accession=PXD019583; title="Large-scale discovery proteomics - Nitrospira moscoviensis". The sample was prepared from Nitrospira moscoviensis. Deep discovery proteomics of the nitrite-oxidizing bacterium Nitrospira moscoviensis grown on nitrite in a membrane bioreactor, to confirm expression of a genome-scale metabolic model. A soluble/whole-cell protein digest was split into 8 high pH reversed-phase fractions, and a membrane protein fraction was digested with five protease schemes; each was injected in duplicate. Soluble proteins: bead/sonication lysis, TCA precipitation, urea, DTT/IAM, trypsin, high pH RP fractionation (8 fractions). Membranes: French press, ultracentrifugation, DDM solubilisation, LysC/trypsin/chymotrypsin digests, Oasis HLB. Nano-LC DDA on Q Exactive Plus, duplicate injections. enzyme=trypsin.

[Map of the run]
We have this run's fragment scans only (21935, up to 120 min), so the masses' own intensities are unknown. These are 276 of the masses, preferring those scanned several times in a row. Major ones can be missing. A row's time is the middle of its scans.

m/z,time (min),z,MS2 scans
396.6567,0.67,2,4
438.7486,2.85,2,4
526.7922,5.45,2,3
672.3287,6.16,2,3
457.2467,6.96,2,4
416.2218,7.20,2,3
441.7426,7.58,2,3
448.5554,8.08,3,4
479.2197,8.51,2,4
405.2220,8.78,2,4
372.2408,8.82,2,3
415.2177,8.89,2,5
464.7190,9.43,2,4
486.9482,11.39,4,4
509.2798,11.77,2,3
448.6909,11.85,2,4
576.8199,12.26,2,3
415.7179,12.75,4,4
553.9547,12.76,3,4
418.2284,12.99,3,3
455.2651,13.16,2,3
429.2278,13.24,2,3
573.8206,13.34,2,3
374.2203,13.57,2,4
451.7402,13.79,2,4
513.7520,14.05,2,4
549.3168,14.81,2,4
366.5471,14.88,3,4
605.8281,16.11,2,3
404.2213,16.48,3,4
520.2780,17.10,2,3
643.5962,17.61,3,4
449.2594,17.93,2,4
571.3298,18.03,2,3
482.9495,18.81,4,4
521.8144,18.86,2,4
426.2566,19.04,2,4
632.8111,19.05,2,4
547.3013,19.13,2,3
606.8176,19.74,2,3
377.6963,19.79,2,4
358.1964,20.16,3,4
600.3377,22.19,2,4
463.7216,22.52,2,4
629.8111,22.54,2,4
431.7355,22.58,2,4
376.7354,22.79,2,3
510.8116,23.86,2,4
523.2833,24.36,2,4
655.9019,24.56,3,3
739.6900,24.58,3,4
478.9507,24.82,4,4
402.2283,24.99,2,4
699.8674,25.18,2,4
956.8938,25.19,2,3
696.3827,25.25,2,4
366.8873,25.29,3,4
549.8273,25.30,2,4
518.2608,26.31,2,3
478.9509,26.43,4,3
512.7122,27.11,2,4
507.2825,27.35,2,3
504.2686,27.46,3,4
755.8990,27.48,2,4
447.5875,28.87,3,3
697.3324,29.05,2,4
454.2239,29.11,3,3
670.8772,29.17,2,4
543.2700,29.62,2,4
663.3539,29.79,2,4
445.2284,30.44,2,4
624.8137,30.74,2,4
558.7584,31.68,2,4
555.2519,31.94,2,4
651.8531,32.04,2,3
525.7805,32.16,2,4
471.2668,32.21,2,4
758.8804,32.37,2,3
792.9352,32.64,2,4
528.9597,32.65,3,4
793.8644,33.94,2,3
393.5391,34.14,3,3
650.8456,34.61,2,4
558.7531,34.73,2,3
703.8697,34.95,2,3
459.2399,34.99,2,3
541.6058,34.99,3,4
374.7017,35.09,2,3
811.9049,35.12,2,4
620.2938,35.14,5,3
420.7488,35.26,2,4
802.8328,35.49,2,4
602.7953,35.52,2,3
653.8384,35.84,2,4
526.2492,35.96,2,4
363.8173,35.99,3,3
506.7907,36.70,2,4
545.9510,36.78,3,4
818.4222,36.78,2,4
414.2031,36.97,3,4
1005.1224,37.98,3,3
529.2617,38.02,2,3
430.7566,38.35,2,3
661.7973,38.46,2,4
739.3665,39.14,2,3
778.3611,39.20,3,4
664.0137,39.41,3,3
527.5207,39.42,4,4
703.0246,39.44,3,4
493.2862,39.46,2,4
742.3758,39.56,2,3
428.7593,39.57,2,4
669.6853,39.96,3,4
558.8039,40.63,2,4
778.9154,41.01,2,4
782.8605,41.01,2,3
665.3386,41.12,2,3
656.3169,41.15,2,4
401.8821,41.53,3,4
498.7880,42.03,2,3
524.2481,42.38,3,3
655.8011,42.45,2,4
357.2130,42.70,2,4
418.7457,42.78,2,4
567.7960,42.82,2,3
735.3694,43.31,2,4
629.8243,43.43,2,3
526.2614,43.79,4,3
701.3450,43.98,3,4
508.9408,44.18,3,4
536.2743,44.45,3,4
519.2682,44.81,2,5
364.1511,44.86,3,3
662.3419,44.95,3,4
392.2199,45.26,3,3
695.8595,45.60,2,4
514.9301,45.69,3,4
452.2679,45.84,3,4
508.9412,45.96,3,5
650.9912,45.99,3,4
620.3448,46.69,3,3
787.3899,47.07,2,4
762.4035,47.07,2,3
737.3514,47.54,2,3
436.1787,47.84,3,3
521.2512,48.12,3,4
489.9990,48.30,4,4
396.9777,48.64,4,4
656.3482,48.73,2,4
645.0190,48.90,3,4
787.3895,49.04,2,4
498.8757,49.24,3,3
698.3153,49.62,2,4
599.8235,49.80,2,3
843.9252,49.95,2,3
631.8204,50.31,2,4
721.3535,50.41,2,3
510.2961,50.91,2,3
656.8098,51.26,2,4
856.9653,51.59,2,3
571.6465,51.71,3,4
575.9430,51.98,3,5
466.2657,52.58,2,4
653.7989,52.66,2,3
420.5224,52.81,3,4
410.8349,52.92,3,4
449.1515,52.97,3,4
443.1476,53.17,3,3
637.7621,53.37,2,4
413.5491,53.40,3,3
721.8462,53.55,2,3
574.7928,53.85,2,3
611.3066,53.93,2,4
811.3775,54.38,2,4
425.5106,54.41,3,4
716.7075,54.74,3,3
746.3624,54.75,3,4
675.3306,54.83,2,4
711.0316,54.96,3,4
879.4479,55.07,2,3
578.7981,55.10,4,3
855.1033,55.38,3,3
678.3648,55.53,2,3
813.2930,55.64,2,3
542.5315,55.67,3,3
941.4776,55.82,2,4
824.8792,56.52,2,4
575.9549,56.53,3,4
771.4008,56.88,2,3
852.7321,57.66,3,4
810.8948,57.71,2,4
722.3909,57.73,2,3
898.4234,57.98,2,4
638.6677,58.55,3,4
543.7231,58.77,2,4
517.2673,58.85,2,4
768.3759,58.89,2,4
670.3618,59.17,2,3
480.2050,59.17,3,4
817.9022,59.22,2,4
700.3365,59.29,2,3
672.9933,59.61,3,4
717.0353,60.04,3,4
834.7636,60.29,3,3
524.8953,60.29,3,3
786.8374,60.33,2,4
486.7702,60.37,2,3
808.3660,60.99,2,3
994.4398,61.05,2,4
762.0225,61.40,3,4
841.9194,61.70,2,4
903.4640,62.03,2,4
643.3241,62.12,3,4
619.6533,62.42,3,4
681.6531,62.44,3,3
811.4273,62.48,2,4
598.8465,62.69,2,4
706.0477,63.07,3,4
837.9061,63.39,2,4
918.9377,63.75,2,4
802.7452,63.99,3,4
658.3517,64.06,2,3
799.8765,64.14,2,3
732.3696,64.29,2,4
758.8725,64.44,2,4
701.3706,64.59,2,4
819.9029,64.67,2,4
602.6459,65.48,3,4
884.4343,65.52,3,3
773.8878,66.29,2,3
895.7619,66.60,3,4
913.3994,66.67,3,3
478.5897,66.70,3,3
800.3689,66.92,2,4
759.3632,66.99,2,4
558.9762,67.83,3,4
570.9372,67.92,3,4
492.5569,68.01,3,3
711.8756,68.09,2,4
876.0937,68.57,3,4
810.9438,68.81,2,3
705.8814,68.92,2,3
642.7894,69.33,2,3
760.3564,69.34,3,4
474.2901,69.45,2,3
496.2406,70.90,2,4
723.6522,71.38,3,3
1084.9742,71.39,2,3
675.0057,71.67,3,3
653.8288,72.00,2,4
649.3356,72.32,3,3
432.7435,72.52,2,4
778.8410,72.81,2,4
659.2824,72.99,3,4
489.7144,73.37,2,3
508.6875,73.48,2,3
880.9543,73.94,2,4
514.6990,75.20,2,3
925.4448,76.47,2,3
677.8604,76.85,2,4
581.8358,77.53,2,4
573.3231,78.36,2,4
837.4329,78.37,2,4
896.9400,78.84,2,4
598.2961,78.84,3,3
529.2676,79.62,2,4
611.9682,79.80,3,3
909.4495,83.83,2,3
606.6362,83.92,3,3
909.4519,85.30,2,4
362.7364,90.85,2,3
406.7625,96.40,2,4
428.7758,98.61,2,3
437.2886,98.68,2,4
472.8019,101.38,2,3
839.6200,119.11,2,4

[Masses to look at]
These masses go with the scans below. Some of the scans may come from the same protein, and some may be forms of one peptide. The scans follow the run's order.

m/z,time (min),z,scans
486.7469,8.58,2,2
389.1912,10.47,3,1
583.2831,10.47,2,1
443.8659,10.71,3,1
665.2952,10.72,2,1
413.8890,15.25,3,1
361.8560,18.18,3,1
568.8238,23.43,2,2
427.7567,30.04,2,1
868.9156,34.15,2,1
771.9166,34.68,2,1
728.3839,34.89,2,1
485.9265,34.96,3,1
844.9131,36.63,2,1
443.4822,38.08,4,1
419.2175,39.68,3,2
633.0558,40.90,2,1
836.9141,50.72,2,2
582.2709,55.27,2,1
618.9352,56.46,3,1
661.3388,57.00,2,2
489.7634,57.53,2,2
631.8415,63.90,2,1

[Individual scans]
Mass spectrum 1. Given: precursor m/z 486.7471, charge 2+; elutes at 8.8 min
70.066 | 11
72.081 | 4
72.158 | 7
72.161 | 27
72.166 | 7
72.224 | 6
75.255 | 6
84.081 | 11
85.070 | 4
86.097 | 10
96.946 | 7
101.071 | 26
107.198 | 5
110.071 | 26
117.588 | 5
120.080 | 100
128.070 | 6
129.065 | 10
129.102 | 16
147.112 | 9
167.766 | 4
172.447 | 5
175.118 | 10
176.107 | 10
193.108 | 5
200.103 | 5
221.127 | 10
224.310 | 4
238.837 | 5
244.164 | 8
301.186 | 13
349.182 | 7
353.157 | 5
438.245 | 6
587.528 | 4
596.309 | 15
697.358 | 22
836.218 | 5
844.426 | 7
Annotated peaks:
y(1) +K	147.112
y(2) +P	244.164
y(3) +G	301.186
y(4) +H	438.245
y(6) +SA	596.309
y(7) +T	697.358
y(7)++	349.182
y(8) +F	844.426
b(2) +GA	129.065
y(1)-H2O	129.102
a(2)	101.071
int SAHG	353.157
immonium P	70.066
immonium K-NH3	84.081
immonium H	110.071
immonium F	120.080
Suggested sequence: GAFTSAHGPK (prob. 99%)

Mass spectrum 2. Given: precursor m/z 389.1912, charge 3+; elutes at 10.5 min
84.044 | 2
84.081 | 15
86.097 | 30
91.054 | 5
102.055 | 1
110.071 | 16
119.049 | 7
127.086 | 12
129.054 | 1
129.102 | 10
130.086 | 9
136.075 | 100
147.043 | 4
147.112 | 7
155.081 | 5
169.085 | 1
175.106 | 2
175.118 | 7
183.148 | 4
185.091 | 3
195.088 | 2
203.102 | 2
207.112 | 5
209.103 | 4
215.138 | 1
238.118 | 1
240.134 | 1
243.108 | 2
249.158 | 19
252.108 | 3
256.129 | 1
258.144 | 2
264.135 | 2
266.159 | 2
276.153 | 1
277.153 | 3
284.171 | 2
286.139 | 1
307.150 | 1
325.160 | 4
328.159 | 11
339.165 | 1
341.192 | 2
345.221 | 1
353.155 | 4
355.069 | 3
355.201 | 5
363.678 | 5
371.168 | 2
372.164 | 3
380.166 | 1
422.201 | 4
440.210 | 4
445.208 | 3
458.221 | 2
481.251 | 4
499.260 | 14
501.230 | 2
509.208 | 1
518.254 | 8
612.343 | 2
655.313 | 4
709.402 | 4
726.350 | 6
Annotated peaks:
y(1) +K	147.112
y(2) +E	276.153
y(4) +NQ	518.254
y(5) +H	655.313
y(5)++	328.159
y(6) +A	726.350
y(6)++	363.678
y(7)++ +Y	445.208
b(2) +YL	277.153
b(3) +Y	440.210
y(1)-H2O	129.102
y(1)-NH3	130.086
y(2)-H2O	258.144
y(4)-NH3	501.230
b(3)-H2O	422.201
a(2)	249.158
int AH	209.103
int NQ	243.108
int HN	252.108
int YAH	372.164
int HNQ	380.166
int HNQE	509.208
immonium E-H2O	84.044
immonium K-NH3	84.081
immonium L/I	86.097
immonium E	102.055
immonium H	110.071
immonium Y	136.075
Suggested sequence: YLYAHNQEK (prob. 99%)
Another precursor seems to contribute: GPTTTPIGTGHK (3+), giving b(2) 155.081, b(3) 256.129, y(2) 284.171, y(3) 341.192, b(5) 458.221, y(5) 499.260, y(6) 612.343

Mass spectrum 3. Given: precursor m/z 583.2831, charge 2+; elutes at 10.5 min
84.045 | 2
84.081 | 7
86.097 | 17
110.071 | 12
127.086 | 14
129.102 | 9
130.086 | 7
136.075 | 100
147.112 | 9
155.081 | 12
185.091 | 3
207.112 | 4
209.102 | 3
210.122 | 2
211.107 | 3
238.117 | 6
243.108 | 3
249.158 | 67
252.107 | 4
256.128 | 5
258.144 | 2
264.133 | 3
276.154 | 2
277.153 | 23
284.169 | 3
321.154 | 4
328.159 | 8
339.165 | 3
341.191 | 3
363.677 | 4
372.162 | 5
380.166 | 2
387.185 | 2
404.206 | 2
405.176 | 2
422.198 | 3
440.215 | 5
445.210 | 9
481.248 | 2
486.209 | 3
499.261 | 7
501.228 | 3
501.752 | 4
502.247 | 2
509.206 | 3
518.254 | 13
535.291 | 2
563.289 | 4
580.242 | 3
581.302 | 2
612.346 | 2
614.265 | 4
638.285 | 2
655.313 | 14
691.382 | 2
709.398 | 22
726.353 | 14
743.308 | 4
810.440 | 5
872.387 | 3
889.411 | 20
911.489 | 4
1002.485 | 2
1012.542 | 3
Same neutral mass as scan 2, in a different charge state and at about the same time. The peaks in common include scan 2's y(1), y(2), y(4), y(5), y(5)++, y(6), y(6)++ and y(7)++.
Annotated peaks:
y(1) +K	147.112
y(2) +E	276.154
y(4) +NQ	518.254
y(5) +H	655.313
y(5)++	328.159
y(6) +A	726.353
y(6)++	363.677
y(7) +Y	889.411
y(7)++	445.210
y(8) +L	1002.485
y(8)++	501.752
b(2) +YL	277.153
b(3) +Y	440.215
y(1)-H2O	129.102
y(1)-NH3	130.086
y(2)-H2O	258.144
y(3)-NH3	387.185
y(4)-NH3	501.228
y(5)-NH3	638.285
y(7)-NH3	872.387
a(2)	249.158
int AH	209.102
int NQ	243.108
int HN	252.107
int YAH	372.162
int HNQ	380.166
int YAHN	486.209
int HNQE	509.206
immonium E-H2O	84.045
immonium K-NH3	84.081
immonium L/I	86.097
immonium H	110.071
immonium Y	136.075
Suggested sequence: YLYAHNQEK (prob. 99%)
Another precursor seems to contribute: GPTTTPIGTGHK (2+), giving b(2) 155.081, b(3) 256.128, y(2) 284.169, y(3) 341.191, y(5) 499.261, y(6) 612.346, y(7) 709.398, y(8) 810.440, y(9) 911.489, y(10) 1012.542

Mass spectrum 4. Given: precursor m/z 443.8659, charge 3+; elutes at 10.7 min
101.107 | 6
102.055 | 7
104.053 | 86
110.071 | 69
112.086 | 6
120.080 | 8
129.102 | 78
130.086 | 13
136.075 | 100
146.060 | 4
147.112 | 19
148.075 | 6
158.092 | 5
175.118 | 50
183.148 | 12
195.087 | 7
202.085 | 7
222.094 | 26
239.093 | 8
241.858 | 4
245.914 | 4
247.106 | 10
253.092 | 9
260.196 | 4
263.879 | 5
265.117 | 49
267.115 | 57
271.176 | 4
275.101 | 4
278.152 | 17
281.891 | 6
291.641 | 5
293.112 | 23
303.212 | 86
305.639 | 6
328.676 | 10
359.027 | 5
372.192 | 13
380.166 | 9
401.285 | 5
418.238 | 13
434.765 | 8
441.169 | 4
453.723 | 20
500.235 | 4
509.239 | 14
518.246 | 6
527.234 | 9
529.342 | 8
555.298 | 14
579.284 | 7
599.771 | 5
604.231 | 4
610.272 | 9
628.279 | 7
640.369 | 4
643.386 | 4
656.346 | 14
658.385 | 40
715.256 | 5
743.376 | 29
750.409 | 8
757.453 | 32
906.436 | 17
Annotated peaks:
y(1) +R	175.118
y(2) +K	303.212
y(3) +D	418.238
y(4) +H	555.298
y(4)++	278.152
y(5) +T	656.346
y(5)++	328.676
y(6) +S	743.376
y(6)++	372.192
y(7) +Y	906.436
y(7)++	453.723
y(8)++ +E	518.246
y(9)++ +Y	599.771
y(1)-NH3	158.092
y(8)-H2O++	509.239
a(2)	267.115
int HD	253.092
int YE-CO	265.117
int YE-H2O	275.101
int YE	293.112
int STHD	441.169
immonium K	101.107
immonium E	102.055
immonium M	104.053
immonium H	110.071
immonium R-NH3	112.086
immonium Y	136.075
Suggested sequence: MYEYSTHDKR (prob. 99%)
Another precursor seems to contribute: HGGQFTIK (2+), giving y(1) 147.112, b(2) 195.087, y(2) 260.196, b(4) 380.166, b(5) 527.234, b(6) 628.279, y(7) 750.409

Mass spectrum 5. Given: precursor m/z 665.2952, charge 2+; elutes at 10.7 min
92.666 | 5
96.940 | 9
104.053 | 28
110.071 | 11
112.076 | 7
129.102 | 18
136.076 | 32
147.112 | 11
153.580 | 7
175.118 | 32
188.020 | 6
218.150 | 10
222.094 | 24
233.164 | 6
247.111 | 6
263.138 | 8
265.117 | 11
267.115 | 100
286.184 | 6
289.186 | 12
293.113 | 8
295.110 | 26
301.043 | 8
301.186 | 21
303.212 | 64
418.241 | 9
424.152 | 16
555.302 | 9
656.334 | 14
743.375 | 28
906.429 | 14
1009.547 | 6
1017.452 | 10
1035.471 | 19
The same neutral mass as scan 4, at another charge and at about the same time. The peaks in common include that scan's y(1), y(2), y(3), y(4), y(5), y(6) and y(7).
Annotated peaks:
y(1) +R	175.118
y(2) +K	303.212
y(3) +D	418.241
y(4) +H	555.302
y(5) +T	656.334
y(6) +S	743.375
y(7) +Y	906.429
y(8) +E	1035.471
b(2) +MY	295.110
b(3) +E	424.152
y(2)-NH3	286.184
y(8)-H2O	1017.452
a(2)	267.115
int YE-CO	265.117
int YE	293.113
immonium M	104.053
immonium H	110.071
immonium Y	136.076
Suggested sequence: MYEYSTHDKR (prob. 99%)

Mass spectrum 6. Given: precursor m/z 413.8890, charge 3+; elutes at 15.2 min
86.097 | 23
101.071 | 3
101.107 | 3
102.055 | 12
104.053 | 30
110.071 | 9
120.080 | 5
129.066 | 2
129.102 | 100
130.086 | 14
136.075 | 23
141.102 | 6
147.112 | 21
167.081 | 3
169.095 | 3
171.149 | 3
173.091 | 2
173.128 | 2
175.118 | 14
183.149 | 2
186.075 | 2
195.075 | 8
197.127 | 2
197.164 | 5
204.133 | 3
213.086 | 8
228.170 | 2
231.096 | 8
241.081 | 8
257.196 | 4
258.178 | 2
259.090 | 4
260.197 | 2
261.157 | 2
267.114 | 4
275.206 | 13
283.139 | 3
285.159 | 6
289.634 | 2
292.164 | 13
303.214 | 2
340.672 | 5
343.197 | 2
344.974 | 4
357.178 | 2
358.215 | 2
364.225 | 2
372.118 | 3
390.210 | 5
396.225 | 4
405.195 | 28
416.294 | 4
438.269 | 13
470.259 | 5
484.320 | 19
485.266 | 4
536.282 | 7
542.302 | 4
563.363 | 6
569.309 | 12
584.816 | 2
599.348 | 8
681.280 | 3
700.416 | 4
Annotated peaks:
y(1) +R	175.118
y(2) +K	303.214
y(3) +L	416.294
y(4) +F	563.363
y(5) +H	700.416
y(8)++ +DQQ	536.282
y(9)++ +P	584.816
y(9)+++	390.210
b(2) +AP	169.095
y(7)-NH3++	470.259
a(2)	141.102
immonium L/I	86.097
immonium Q	101.071
immonium K	101.107
immonium H	110.071
immonium F	120.080
Suggested sequence: APDQQHFLKR (prob. 99%)

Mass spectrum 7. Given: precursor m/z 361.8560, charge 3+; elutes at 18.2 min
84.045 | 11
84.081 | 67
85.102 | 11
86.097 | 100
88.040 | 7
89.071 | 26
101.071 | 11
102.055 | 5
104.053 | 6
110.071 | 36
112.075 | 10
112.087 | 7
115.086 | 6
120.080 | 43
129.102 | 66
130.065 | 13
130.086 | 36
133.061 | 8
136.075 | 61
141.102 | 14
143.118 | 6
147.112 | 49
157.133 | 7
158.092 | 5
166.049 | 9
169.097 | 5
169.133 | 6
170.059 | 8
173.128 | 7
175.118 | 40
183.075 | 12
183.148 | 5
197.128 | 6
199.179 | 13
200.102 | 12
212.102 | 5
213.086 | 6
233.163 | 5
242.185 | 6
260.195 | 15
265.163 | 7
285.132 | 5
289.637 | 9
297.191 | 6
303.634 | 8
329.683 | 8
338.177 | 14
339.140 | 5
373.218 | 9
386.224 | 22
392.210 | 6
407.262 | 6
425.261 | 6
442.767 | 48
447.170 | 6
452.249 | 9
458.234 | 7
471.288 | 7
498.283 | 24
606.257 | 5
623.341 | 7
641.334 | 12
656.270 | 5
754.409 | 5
Compared with scan 6, this peptide measures about 156.10 Da lighter. The peaks in common include scan 6's b(2). Shifted by that mass, divided by the ion's charge: that scan's y(2) to 147.112 (y(1) here), y(3) to 260.195 (y(2) here), y(4) to 407.262 (y(3) here), y(8)++ to 458.234 (y(7)++ here), y(9)+++ to 338.177 (y(8)+++ here).
Annotated peaks:
y(1) +K	147.112
y(2) +L	260.195
y(3) +F	407.262
y(7)++	458.234
y(8)+++ +P	338.177
b(2) +AP	169.097
y(1)-H2O	129.102
y(1)-NH3	130.086
y(2)-H2O	242.185
y(6)-NH3++	392.210
a(2)	141.102
int PDQQH	606.257
immonium Q-NH3	84.045
immonium K-NH3	84.081
immonium L/I	86.097
immonium D	88.040
immonium Q	101.071
immonium H	110.071
immonium F	120.080
Suggested sequence: APDQQHFLK (prob. 95%)

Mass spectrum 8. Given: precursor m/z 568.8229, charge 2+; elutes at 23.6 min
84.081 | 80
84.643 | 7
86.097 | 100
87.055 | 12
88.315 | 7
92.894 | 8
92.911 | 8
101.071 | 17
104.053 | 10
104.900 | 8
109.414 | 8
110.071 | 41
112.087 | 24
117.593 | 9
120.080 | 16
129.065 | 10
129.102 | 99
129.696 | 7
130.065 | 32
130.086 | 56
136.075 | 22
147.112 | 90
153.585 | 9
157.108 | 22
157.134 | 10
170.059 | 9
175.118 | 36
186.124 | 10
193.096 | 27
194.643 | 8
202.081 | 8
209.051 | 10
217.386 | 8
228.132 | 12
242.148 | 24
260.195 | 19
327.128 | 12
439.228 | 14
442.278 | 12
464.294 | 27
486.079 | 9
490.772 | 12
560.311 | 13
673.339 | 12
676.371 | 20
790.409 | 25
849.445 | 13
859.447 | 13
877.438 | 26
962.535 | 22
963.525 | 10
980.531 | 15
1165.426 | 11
Annotated peaks:
y(1) +K	147.112
y(2) +L	260.195
y(6)	673.339
y(9) +PPI	980.531
y(9)++	490.772
b(4)	464.294
b(6) +PD	676.371
b(7) +N	790.409
b(8) +S	877.438
b(8)++	439.228
y(1)-H2O	129.102
y(1)-NH3	130.086
y(9)-H2O	962.535
y(9)-NH3	963.525
b(8)-H2O	859.447
a(8)	849.445
p-NH3++	560.311
int NS	202.081
int PDN	327.128
immonium K-NH3	84.081
immonium L/I	86.097
immonium N	87.055
immonium R-NH3	112.087
Suggested sequence: RPPIPDNSLK (prob. 99%)

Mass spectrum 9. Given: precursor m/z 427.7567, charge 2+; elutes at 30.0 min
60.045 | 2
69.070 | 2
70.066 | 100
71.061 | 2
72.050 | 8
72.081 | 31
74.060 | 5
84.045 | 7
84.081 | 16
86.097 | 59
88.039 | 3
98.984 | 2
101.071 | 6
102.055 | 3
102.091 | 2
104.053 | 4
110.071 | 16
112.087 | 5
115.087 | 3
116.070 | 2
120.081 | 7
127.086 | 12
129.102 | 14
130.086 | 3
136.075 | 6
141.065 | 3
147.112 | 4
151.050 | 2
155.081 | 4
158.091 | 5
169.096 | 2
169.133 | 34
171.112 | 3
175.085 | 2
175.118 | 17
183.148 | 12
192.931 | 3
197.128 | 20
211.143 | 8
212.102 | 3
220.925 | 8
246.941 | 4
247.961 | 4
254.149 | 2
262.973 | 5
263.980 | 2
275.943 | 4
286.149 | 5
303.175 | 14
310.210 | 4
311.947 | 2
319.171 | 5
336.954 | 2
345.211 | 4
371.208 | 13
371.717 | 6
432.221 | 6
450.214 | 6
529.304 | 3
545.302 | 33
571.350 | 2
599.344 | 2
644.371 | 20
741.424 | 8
Annotated peaks:
y(1) +R	175.118
y(2) +Q	303.175
y(3) +E	432.221
y(4) +L	545.302
y(5) +V	644.371
y(6) +P	741.424
b(2) +LP	211.143
b(3) +V	310.210
y(1)-NH3	158.091
y(2)-NH3	286.149
a(2)	183.148
int PV-CO	169.133
int PV	197.128
immonium P	70.066
immonium V	72.081
immonium E-H2O	84.045
immonium L/I	86.097
immonium Q	101.071
immonium E	102.055
immonium R-NH3	112.087
Suggested sequence: LPVLEQR (prob. 99%)

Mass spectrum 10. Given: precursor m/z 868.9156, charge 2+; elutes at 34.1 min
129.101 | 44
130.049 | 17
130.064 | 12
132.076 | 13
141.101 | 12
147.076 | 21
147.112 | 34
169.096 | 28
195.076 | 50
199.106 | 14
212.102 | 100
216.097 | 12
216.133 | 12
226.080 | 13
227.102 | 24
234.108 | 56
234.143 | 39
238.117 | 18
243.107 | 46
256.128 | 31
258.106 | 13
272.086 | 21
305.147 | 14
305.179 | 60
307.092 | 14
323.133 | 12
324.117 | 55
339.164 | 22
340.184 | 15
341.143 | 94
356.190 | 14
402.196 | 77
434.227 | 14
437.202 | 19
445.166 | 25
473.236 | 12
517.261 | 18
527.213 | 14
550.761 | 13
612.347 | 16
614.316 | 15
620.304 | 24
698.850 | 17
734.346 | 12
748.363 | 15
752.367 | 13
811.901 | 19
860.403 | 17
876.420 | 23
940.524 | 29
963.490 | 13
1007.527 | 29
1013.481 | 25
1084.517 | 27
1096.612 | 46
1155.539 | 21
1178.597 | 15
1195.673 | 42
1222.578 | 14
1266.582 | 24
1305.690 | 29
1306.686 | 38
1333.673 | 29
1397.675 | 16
Annotated peaks:
y(1) +K	147.112
y(2) +S	234.143
y(3) +A	305.179
y(4) +E	434.227
y(5) +W	620.304
y(6) +Q	748.363
y(7) +Q	876.420
y(8) +H	1013.481
y(9) +A	1084.517
y(10) +A	1155.539
y(12)++ +IQ	698.850
y(14)++ +PE	811.901
b(2) +NP	212.102
b(3) +E	341.143
b(13)++	752.367
y(1)-H2O	129.101
y(2)-H2O	216.133
y(11)-NH3	1266.582
b(2)-NH3	195.076
b(3)-H2O	323.133
b(3)-NH3	324.117
b(4)-NH3	437.202
b(10)-NH3++	550.761
p-NH3++	860.403
int PE-CO	199.106
int PE	227.102
int PEI	340.184
Suggested sequence: NPEIQAAHQQWEASK (prob. 99%)
Another precursor seems to contribute: RPQPEINATPASAPASQ (2+), giving y(1) 147.076, y(2) 234.108, y(3) 305.147, y(4) 402.196, y(5) 473.236, b(9) 1007.527

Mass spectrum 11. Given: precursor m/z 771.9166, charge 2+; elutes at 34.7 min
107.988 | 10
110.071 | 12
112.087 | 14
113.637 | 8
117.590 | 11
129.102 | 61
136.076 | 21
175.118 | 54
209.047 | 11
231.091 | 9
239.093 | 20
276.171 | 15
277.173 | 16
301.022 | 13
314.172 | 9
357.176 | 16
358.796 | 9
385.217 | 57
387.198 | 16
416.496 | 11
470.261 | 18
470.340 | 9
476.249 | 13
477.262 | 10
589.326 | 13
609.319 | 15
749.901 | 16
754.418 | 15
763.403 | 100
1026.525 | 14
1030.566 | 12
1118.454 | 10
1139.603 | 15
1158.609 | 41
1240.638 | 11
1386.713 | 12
Annotated peaks:
y(1) +R	175.118
y(10)	1030.566
y(11) +Q	1158.609
y(13) +ID	1386.713
b(3) +RID	385.217
b(7)	754.418
b(10) +SGQ	1026.525
b(11) +L	1139.603
b(12) +T	1240.638
y(3)-NH3	387.198
p-NH3++	763.403
int IDQ	357.176
immonium R-NH3	112.087
Suggested sequence: RIDQGIASGQLTQR (prob. 99%)

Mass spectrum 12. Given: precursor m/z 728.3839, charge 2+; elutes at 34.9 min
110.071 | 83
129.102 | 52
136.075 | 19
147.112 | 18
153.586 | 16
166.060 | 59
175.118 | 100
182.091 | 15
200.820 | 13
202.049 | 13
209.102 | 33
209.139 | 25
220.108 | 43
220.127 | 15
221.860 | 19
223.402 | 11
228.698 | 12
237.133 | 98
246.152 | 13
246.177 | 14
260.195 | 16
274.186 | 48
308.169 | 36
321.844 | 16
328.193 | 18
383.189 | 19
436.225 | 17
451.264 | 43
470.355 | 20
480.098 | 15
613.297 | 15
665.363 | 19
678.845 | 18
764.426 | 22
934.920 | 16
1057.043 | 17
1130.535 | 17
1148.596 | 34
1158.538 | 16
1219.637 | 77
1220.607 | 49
Annotated peaks:
y(1) +R	175.118
y(3) +LY	451.264
y(5) +VD	665.363
y(6) +V	764.426
y(9) +QQQ	1148.596
y(10) +A	1219.637
y(11)++ +H	678.845
b(2) +VH	237.133
b(3) +A	308.169
b(4) +Q	436.225
a(2)	209.139
int HA	209.102
immonium H	110.071
immonium Y	136.075
Suggested sequence: VHAQQQVVDLYR (prob. 99%)

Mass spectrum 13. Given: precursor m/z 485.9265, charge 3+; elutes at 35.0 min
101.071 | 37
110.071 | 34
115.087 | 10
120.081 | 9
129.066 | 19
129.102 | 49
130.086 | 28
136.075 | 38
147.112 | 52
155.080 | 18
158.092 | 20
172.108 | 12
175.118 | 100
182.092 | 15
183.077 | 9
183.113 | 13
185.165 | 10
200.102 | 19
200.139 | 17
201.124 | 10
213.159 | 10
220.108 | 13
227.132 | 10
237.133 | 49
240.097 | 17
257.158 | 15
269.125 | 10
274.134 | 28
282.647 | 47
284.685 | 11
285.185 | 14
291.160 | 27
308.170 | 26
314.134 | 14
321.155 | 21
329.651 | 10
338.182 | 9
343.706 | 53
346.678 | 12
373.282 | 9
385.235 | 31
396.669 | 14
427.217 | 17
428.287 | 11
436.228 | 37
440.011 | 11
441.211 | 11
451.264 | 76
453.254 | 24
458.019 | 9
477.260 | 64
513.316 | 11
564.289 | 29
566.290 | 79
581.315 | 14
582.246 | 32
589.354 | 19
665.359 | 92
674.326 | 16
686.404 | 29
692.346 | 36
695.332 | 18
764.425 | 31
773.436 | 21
The same neutral mass as scan 12, in a different charge state and at about the same time. The peaks in common include scan 12's b(2), b(3), b(4), y(1), y(3), y(5) and y(6).
Annotated peaks:
y(1) +R	175.118
y(2) +Y	338.182
y(3) +L	451.264
y(4) +D	566.290
y(5) +V	665.359
y(6) +V	764.425
b(2) +VH	237.133
b(3) +A	308.170
b(4) +Q	436.228
b(5) +Q	564.289
b(5)++	282.647
b(6) +Q	692.346
b(6)++	346.678
y(1)-NH3	158.092
y(2)-NH3	321.155
b(5)-NH3++	274.134
immonium Q	101.071
immonium H	110.071
immonium Y	136.075
Suggested sequence: VHAQQQVVDLYR (prob. 99%)
Another precursor seems to contribute: QASPTDLIK (2+), giving y(1) 147.112, b(2) 200.102, y(3) 373.282, y(5) 589.354, y(6) 686.404, y(7) 773.436

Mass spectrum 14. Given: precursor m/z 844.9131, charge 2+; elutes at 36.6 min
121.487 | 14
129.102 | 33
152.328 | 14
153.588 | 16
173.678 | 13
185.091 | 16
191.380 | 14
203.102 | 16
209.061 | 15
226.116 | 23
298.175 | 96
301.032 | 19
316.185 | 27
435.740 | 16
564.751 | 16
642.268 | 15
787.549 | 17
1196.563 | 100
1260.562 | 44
Annotated peaks:
y(11)	1260.562
b(2) +TT	203.102
b(3) +I	316.185
y(11)-CH4SO	1196.563
b(2)-H2O	185.091
b(3)-H2O	298.175
Suggested sequence: TTILPQAEQNM(ox)EAAR (prob. 60%); something else (prob. 40%)

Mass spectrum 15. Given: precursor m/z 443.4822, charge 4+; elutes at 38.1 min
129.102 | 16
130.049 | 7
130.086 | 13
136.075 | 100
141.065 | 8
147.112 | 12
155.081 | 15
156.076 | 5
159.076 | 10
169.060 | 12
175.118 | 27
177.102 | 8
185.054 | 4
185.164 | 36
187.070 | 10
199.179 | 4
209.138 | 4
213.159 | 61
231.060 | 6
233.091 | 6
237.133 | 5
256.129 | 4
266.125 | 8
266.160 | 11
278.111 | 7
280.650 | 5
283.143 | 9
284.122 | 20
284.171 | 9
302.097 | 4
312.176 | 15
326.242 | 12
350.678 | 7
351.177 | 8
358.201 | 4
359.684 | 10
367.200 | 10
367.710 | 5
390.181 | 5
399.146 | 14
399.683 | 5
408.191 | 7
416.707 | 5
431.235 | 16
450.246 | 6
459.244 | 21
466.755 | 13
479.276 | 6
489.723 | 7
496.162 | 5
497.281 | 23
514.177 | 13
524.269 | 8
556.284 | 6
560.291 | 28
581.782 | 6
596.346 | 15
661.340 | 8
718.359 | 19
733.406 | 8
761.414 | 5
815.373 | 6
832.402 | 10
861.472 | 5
Annotated peaks:
y(1) +K	147.112
y(2) +H	284.171
y(5) +GGV	497.281
y(6) +V	596.346
y(7) +H	733.406
y(9) +GA	861.472
y(9)++	431.235
y(10)++ +A	466.755
y(11)++ +D	524.269
y(12)++ +D	581.782
b(2) +VL	213.159
b(3) +I	326.242
y(1)-H2O	129.102
y(1)-NH3	130.086
y(2)-H2O	266.160
a(2)	185.164
int GAH	266.125
int PGE	284.122
int GED	302.097
int HVGG	351.177
int PGED	399.146
int PGEDD	514.177
Suggested sequence: VLIPGEDDAGAHVGGVHK (prob. 99%)

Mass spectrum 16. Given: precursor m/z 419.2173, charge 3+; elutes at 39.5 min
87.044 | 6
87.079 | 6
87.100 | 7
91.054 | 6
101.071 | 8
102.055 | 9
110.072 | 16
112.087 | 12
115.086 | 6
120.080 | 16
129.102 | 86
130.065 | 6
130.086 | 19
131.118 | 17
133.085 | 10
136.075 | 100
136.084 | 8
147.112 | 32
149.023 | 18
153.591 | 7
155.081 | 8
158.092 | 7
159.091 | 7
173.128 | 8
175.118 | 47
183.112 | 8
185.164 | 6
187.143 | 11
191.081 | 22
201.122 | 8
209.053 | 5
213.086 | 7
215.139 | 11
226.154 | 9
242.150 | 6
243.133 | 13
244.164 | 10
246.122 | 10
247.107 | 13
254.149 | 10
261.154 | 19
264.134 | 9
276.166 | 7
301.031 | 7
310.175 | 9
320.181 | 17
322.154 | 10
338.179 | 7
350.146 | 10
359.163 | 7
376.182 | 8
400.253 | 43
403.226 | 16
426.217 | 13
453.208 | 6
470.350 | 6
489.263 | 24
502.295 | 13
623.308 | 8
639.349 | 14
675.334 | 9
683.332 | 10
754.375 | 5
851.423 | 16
Annotated peaks:
y(1) +R	175.118
y(3) +LD	403.226
y(4) +V	502.295
y(5) +H	639.349
y(5)++	320.181
y(6) +D	754.375
y(7) +P	851.423
y(7)++	426.217
b(2) +IQ	242.150
y(1)-NH3	158.092
y(4)-NH3++	243.133
immonium Q	101.071
immonium H	110.072
immonium R-NH3	112.087
immonium Y	136.075
Suggested sequence: IQYPDHVLDR (prob. 99%)

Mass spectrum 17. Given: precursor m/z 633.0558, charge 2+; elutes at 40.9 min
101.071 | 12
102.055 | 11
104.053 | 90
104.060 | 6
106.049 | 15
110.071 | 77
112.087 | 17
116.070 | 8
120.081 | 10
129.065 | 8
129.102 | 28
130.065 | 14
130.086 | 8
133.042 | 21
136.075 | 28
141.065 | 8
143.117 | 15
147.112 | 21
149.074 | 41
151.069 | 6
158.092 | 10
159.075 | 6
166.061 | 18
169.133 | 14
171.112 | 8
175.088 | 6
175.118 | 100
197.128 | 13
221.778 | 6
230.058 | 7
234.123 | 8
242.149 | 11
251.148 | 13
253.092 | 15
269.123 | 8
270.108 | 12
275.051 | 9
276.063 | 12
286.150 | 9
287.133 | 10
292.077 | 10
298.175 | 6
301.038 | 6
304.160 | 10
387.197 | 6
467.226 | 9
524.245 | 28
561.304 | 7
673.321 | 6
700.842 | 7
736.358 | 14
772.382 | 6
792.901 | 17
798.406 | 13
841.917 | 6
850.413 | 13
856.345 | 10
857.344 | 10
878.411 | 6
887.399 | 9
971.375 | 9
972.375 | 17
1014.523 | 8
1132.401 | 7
Annotated peaks: no assignments
Suggested sequence: unidentified

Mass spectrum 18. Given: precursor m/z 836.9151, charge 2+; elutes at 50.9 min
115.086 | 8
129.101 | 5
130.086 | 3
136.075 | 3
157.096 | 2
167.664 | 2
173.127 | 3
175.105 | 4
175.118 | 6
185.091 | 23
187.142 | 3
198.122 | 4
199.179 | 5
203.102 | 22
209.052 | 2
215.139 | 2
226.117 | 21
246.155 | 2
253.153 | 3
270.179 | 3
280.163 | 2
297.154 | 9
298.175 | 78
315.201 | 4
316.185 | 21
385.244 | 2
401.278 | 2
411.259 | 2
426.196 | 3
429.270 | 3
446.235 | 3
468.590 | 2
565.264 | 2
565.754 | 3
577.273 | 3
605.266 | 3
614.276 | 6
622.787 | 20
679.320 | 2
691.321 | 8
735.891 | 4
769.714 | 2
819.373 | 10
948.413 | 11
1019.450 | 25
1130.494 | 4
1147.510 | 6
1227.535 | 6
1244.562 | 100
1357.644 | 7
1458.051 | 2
Annotated peaks:
y(1) +R	175.118
y(2) +A	246.155
y(4) +EA	446.235
y(5) +M	577.273
y(6) +N	691.321
y(7) +Q	819.373
y(8) +E	948.413
y(9) +A	1019.450
y(10) +Q	1147.510
y(11) +P	1244.562
y(11)++	622.787
y(12) +L	1357.644
y(12)++	679.320
b(2) +TT	203.102
b(3) +I	316.185
b(4) +L	429.270
y(11)-NH3	1227.535
y(11)-NH3++	614.276
b(2)-H2O	185.091
b(3)-H2O	298.175
b(4)-H2O	411.259
a(2)	175.105
int TI-CO	187.142
int PQ-CO	198.122
int TI	215.139
int PQ	226.117
int PQA	297.154
int PQAE	426.196
Suggested sequence: TTILPQAEQNMEAAR (prob. 99%)

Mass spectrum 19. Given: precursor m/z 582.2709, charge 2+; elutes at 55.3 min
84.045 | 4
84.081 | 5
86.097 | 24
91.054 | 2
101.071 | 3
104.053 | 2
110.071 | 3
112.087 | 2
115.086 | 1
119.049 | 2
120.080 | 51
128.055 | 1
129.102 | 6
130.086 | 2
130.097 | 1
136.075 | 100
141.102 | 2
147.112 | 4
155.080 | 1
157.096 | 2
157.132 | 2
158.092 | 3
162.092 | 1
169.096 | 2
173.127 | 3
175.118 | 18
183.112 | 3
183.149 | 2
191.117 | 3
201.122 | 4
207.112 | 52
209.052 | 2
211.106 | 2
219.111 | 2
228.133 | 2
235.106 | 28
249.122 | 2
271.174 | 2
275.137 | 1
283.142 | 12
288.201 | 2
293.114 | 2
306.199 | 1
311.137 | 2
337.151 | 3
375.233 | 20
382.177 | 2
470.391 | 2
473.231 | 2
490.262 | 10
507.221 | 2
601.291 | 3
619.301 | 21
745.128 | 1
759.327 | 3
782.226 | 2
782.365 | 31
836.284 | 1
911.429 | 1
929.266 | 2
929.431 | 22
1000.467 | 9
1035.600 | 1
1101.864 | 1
Annotated peaks:
y(1) +R	175.118
y(2) +L	288.201
y(3) +S	375.233
y(4) +D	490.262
y(5) +E	619.301
y(6) +Y	782.365
y(7) +F	929.431
y(8) +A	1000.467
b(2) +YA	235.106
b(3) +F	382.177
y(1)-NH3	158.092
y(2)-NH3	271.174
y(4)-NH3	473.231
y(5)-H2O	601.291
y(7)-H2O	911.429
a(2)	207.112
int SL-CO	173.127
int SL-H2O	183.112
int AF-CO	191.117
int SL	201.122
int AF	219.111
int FY-CO	283.142
int YE	293.114
int FY	311.137
immonium E-H2O	84.045
immonium L/I	86.097
immonium R-NH3	112.087
immonium F	120.080
immonium Y	136.075
Suggested sequence: YAFYEDSLR (prob. 99%)

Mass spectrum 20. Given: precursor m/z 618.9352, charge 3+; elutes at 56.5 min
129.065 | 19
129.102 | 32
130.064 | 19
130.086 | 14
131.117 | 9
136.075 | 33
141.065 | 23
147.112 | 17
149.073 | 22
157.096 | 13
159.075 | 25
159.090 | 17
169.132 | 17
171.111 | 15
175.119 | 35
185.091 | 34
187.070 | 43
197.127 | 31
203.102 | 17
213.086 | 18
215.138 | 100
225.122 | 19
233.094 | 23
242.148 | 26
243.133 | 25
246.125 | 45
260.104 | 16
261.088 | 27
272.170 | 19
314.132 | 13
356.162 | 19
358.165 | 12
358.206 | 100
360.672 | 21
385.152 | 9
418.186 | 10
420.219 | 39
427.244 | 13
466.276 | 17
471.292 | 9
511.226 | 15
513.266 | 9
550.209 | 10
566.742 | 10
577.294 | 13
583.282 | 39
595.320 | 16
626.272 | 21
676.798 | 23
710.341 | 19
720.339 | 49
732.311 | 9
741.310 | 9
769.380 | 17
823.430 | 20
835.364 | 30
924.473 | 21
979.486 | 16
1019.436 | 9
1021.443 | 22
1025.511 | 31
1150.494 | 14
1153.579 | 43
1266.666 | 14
Annotated peaks:
y(1) +R	175.119
y(4) +GTS	420.219
y(5) +Y	583.282
y(6) +H	720.339
y(6)++	360.672
y(7) +D	835.364
y(7)++	418.186
y(8) +W	1021.443
y(8)++	511.226
y(9) +E	1150.494
y(10)++ +T	626.272
y(11)++ +T	676.798
y(12)++ +E	741.310
b(2) +EL	243.133
y(9)-H2O++	566.742
y(12)-H2O++	732.311
b(2)-H2O	225.122
b(3)-H2O	356.162
a(2)	215.138
immonium Y	136.075
immonium W	159.090
Suggested sequence: ELMETTEWDHYGTSR (prob. 99%)

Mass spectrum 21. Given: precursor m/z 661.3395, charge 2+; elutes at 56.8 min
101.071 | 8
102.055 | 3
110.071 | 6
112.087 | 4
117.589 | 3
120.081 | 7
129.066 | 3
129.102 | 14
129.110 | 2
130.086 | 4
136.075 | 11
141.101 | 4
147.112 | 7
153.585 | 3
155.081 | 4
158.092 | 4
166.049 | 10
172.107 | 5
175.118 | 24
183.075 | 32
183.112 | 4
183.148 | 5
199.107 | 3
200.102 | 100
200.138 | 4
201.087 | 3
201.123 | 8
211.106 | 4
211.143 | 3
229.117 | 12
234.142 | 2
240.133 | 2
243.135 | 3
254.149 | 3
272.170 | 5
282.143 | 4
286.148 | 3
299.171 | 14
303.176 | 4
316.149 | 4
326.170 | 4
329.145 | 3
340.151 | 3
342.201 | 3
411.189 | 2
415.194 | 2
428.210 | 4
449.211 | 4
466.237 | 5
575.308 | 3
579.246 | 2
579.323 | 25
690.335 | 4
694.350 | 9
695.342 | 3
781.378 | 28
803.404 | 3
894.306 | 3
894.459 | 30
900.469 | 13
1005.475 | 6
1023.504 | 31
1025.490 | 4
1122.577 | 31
Annotated peaks:
y(1) +R	175.118
y(2) +Q	303.176
y(3) +Y	466.237
y(4) +L	579.323
y(5) +D	694.350
y(6) +S	781.378
y(7) +L	894.459
y(8) +E	1023.504
y(9) +V	1122.577
b(2) +AQ	200.102
b(3) +V	299.171
b(4) +E	428.210
y(1)-NH3	158.092
y(2)-NH3	286.148
y(3)-NH3	449.211
b(2)-NH3	183.075
b(3)-NH3	282.143
b(4)-NH3	411.189
a(2)	172.107
int LS-H2O	183.112
int LS	201.123
int VE-H2O	211.106
int VE	229.117
int EL	243.135
int LSD	316.149
int VEL	342.201
immonium Q	101.071
immonium E	102.055
immonium R-NH3	112.087
immonium Y	136.075
Suggested sequence: AQVELSDLYQR (prob. 99%)

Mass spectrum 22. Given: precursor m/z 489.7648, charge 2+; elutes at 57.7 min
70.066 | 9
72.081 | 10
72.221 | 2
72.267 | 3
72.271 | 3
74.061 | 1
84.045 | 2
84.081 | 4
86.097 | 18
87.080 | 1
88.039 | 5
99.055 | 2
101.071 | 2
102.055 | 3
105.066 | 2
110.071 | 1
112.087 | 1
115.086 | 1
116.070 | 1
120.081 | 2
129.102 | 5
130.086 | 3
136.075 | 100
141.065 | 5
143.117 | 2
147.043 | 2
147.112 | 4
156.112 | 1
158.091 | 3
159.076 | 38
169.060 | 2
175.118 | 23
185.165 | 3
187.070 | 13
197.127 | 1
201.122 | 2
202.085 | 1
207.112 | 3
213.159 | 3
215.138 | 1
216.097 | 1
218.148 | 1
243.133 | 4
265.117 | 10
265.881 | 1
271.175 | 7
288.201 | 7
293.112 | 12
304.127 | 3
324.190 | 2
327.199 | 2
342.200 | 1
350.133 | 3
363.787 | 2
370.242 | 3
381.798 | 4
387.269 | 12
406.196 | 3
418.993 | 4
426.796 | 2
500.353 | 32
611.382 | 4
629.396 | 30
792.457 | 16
Annotated peaks:
y(1) +R	175.118
y(2) +L	288.201
y(3) +V	387.269
y(4) +L	500.353
y(5) +E	629.396
y(6) +Y	792.457
b(2) +DA	187.070
b(3) +Y	350.133
y(1)-NH3	158.091
y(2)-NH3	271.175
y(3)-NH3	370.242
y(5)-H2O	611.382
b(2)-H2O	169.060
a(1)	88.039
a(2)	159.076
int LV-CO	185.165
int LV	213.159
int EL-CO	215.138
int EL	243.133
int YE-CO	265.117
int YE	293.112
int ELV-H2O	324.190
int ELV	342.200
int YEL	406.196
immonium V	72.081
immonium E-H2O	84.045
immonium L/I	86.097
immonium E	102.055
immonium R-NH3	112.087
immonium Y	136.075
Suggested sequence: DAYELVLR (prob. 99%)

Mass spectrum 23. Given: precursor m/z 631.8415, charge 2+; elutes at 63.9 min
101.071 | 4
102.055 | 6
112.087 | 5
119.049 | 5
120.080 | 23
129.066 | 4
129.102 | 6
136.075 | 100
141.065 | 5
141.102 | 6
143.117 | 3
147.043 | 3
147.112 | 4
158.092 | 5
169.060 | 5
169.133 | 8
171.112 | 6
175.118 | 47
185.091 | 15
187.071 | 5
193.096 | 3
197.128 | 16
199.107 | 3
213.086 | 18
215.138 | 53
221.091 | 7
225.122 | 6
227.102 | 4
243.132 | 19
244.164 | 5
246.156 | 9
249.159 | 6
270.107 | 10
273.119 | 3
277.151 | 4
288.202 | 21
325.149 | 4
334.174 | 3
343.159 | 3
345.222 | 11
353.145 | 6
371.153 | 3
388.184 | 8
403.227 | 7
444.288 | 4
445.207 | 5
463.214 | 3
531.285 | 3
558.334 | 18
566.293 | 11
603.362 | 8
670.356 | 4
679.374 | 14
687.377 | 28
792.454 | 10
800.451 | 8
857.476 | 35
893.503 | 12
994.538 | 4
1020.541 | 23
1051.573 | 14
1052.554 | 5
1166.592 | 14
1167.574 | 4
Annotated peaks:
y(1) +R	175.118
y(2) +A	246.156
y(3) +V	345.222
y(4) +V	444.288
y(5) +N	558.334
y(6) +E	687.377
y(7) +L	800.451
y(8) +G	857.476
y(9) +Y	1020.541
b(2) +EL	243.132
b(4) +YG	463.214
y(1)-NH3	158.092
y(6)-NH3	670.356
b(2)-H2O	225.122
b(3)-H2O	388.184
b(4)-H2O	445.207
a(1)	102.055
a(2)	215.138
int GL-CO	143.117
int GL	171.112
int YG-CO	193.096
int YG	221.091
int LY-CO	249.159
int LY	277.151
int ENV-H2O	325.149
int LYG	334.174
int ENV	343.159
immonium R-NH3	112.087
immonium Y	136.075
Suggested sequence: ELYGLENVVAR (prob. 90%)

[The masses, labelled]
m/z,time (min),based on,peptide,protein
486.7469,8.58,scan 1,GAFTSAHGPK,yfhA
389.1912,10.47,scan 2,YLYAHNQEK,nuoI
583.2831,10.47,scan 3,YLYAHNQEK,nuoI
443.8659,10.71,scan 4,MYEYSTHDKR,nuoI
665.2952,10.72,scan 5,MYEYSTHDKR,nuoI
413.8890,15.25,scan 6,APDQQHFLKR,Radical SAM protein (A0A0K2G8I2)
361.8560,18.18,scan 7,APDQQHFLK,Radical SAM protein (A0A0K2G8I2)
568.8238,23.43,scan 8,RPPIPDNSLK,Methylene-tetrahydrofolate reductase C-terminal-like domain-containing protein (A0A0K2G830)
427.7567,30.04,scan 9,LPVLEQR,Putative heavy metal efflux pump protein CzcC (A0A0K2GFD8)
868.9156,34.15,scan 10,NPEIQAAHQQWEASK,Putative heavy metal efflux pump protein CzcC (A0A0K2GFD8)
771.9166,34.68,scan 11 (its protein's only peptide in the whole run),RIDQGIASGQLTQR,Uncharacterized protein (A0A0K2G931) (rests on one peptide)
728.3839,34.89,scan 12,VHAQQQVVDLYR,Putative heavy metal efflux pump protein CzcC (A0A0K2GFD8)
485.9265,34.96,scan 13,VHAQQQVVDLYR,Putative heavy metal efflux pump protein CzcC (A0A0K2GFD8)
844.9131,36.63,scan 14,TTILPQAEQNM(ox)EAAR (uncertain),"Putative heavy metal efflux pump protein CzcC (A0A0K2GFD8), if the peptide is right"
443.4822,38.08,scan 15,VLIPGEDDAGAHVGGVHK,Methylene-tetrahydrofolate reductase C-terminal-like domain-containing protein (A0A0K2G830)
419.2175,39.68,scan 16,IQYPDHVLDR,Radical SAM protein (A0A0K2G8I2)
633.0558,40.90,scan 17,not assigned,-
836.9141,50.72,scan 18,TTILPQAEQNMEAAR,Putative heavy metal efflux pump protein CzcC (A0A0K2GFD8)
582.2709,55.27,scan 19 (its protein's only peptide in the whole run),YAFYEDSLR,Peptidase S9 prolyl oligopeptidase catalytic domain-containing protein (A0A0K2G9I1) (rests on one peptide)
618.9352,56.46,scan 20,ELMETTEWDHYGTSR,Radical SAM protein (A0A0K2G8I2)
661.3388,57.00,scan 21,AQVELSDLYQR,Putative heavy metal efflux pump protein CzcC (A0A0K2GFD8)
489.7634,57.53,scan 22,DAYELVLR,HicB family protein (A0A0K2GCJ2)
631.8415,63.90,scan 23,ELYGLENVVAR,yfhA

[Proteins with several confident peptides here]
- Scans 1 and 23: 2 peptides of Putative DNA-binding response regulator in two-component system (yfhA, A0A0K2GCF9). These scans cover residues 137-147 and 219-228 of its 474 residues.
- Scans 2, 3, 4 and 5: 2 peptides of NADH-quinone oxidoreductase subunit I (nuoI, A0A0K2G7L4). These scans cover residues 127-136 and 159-167 of its 195 residues.
- Scans 6, 7, 16 and 20: 4 peptides of Radical SAM protein (NITMOv2_0728, A0A0K2G8I2). These scans cover residues 48-57, 206-215 and 283-297 of its 338 residues.
- Scans 8 and 15: 2 peptides of Methylene-tetrahydrofolate reductase C-terminal-like domain-containing protein (NITMOv2_0677, A0A0K2G830). These scans cover residues 18-45 of its 95 residues.
- Scans 9, 10, 12, 13, 18 and 21: 5 peptides of Putative heavy metal efflux pump protein CzcC (NITMOv2_2911, A0A0K2GFD8). These scans cover residues 46-60, 188-205 and 349-375 of its 424 residues. Scan 14 may belong here too.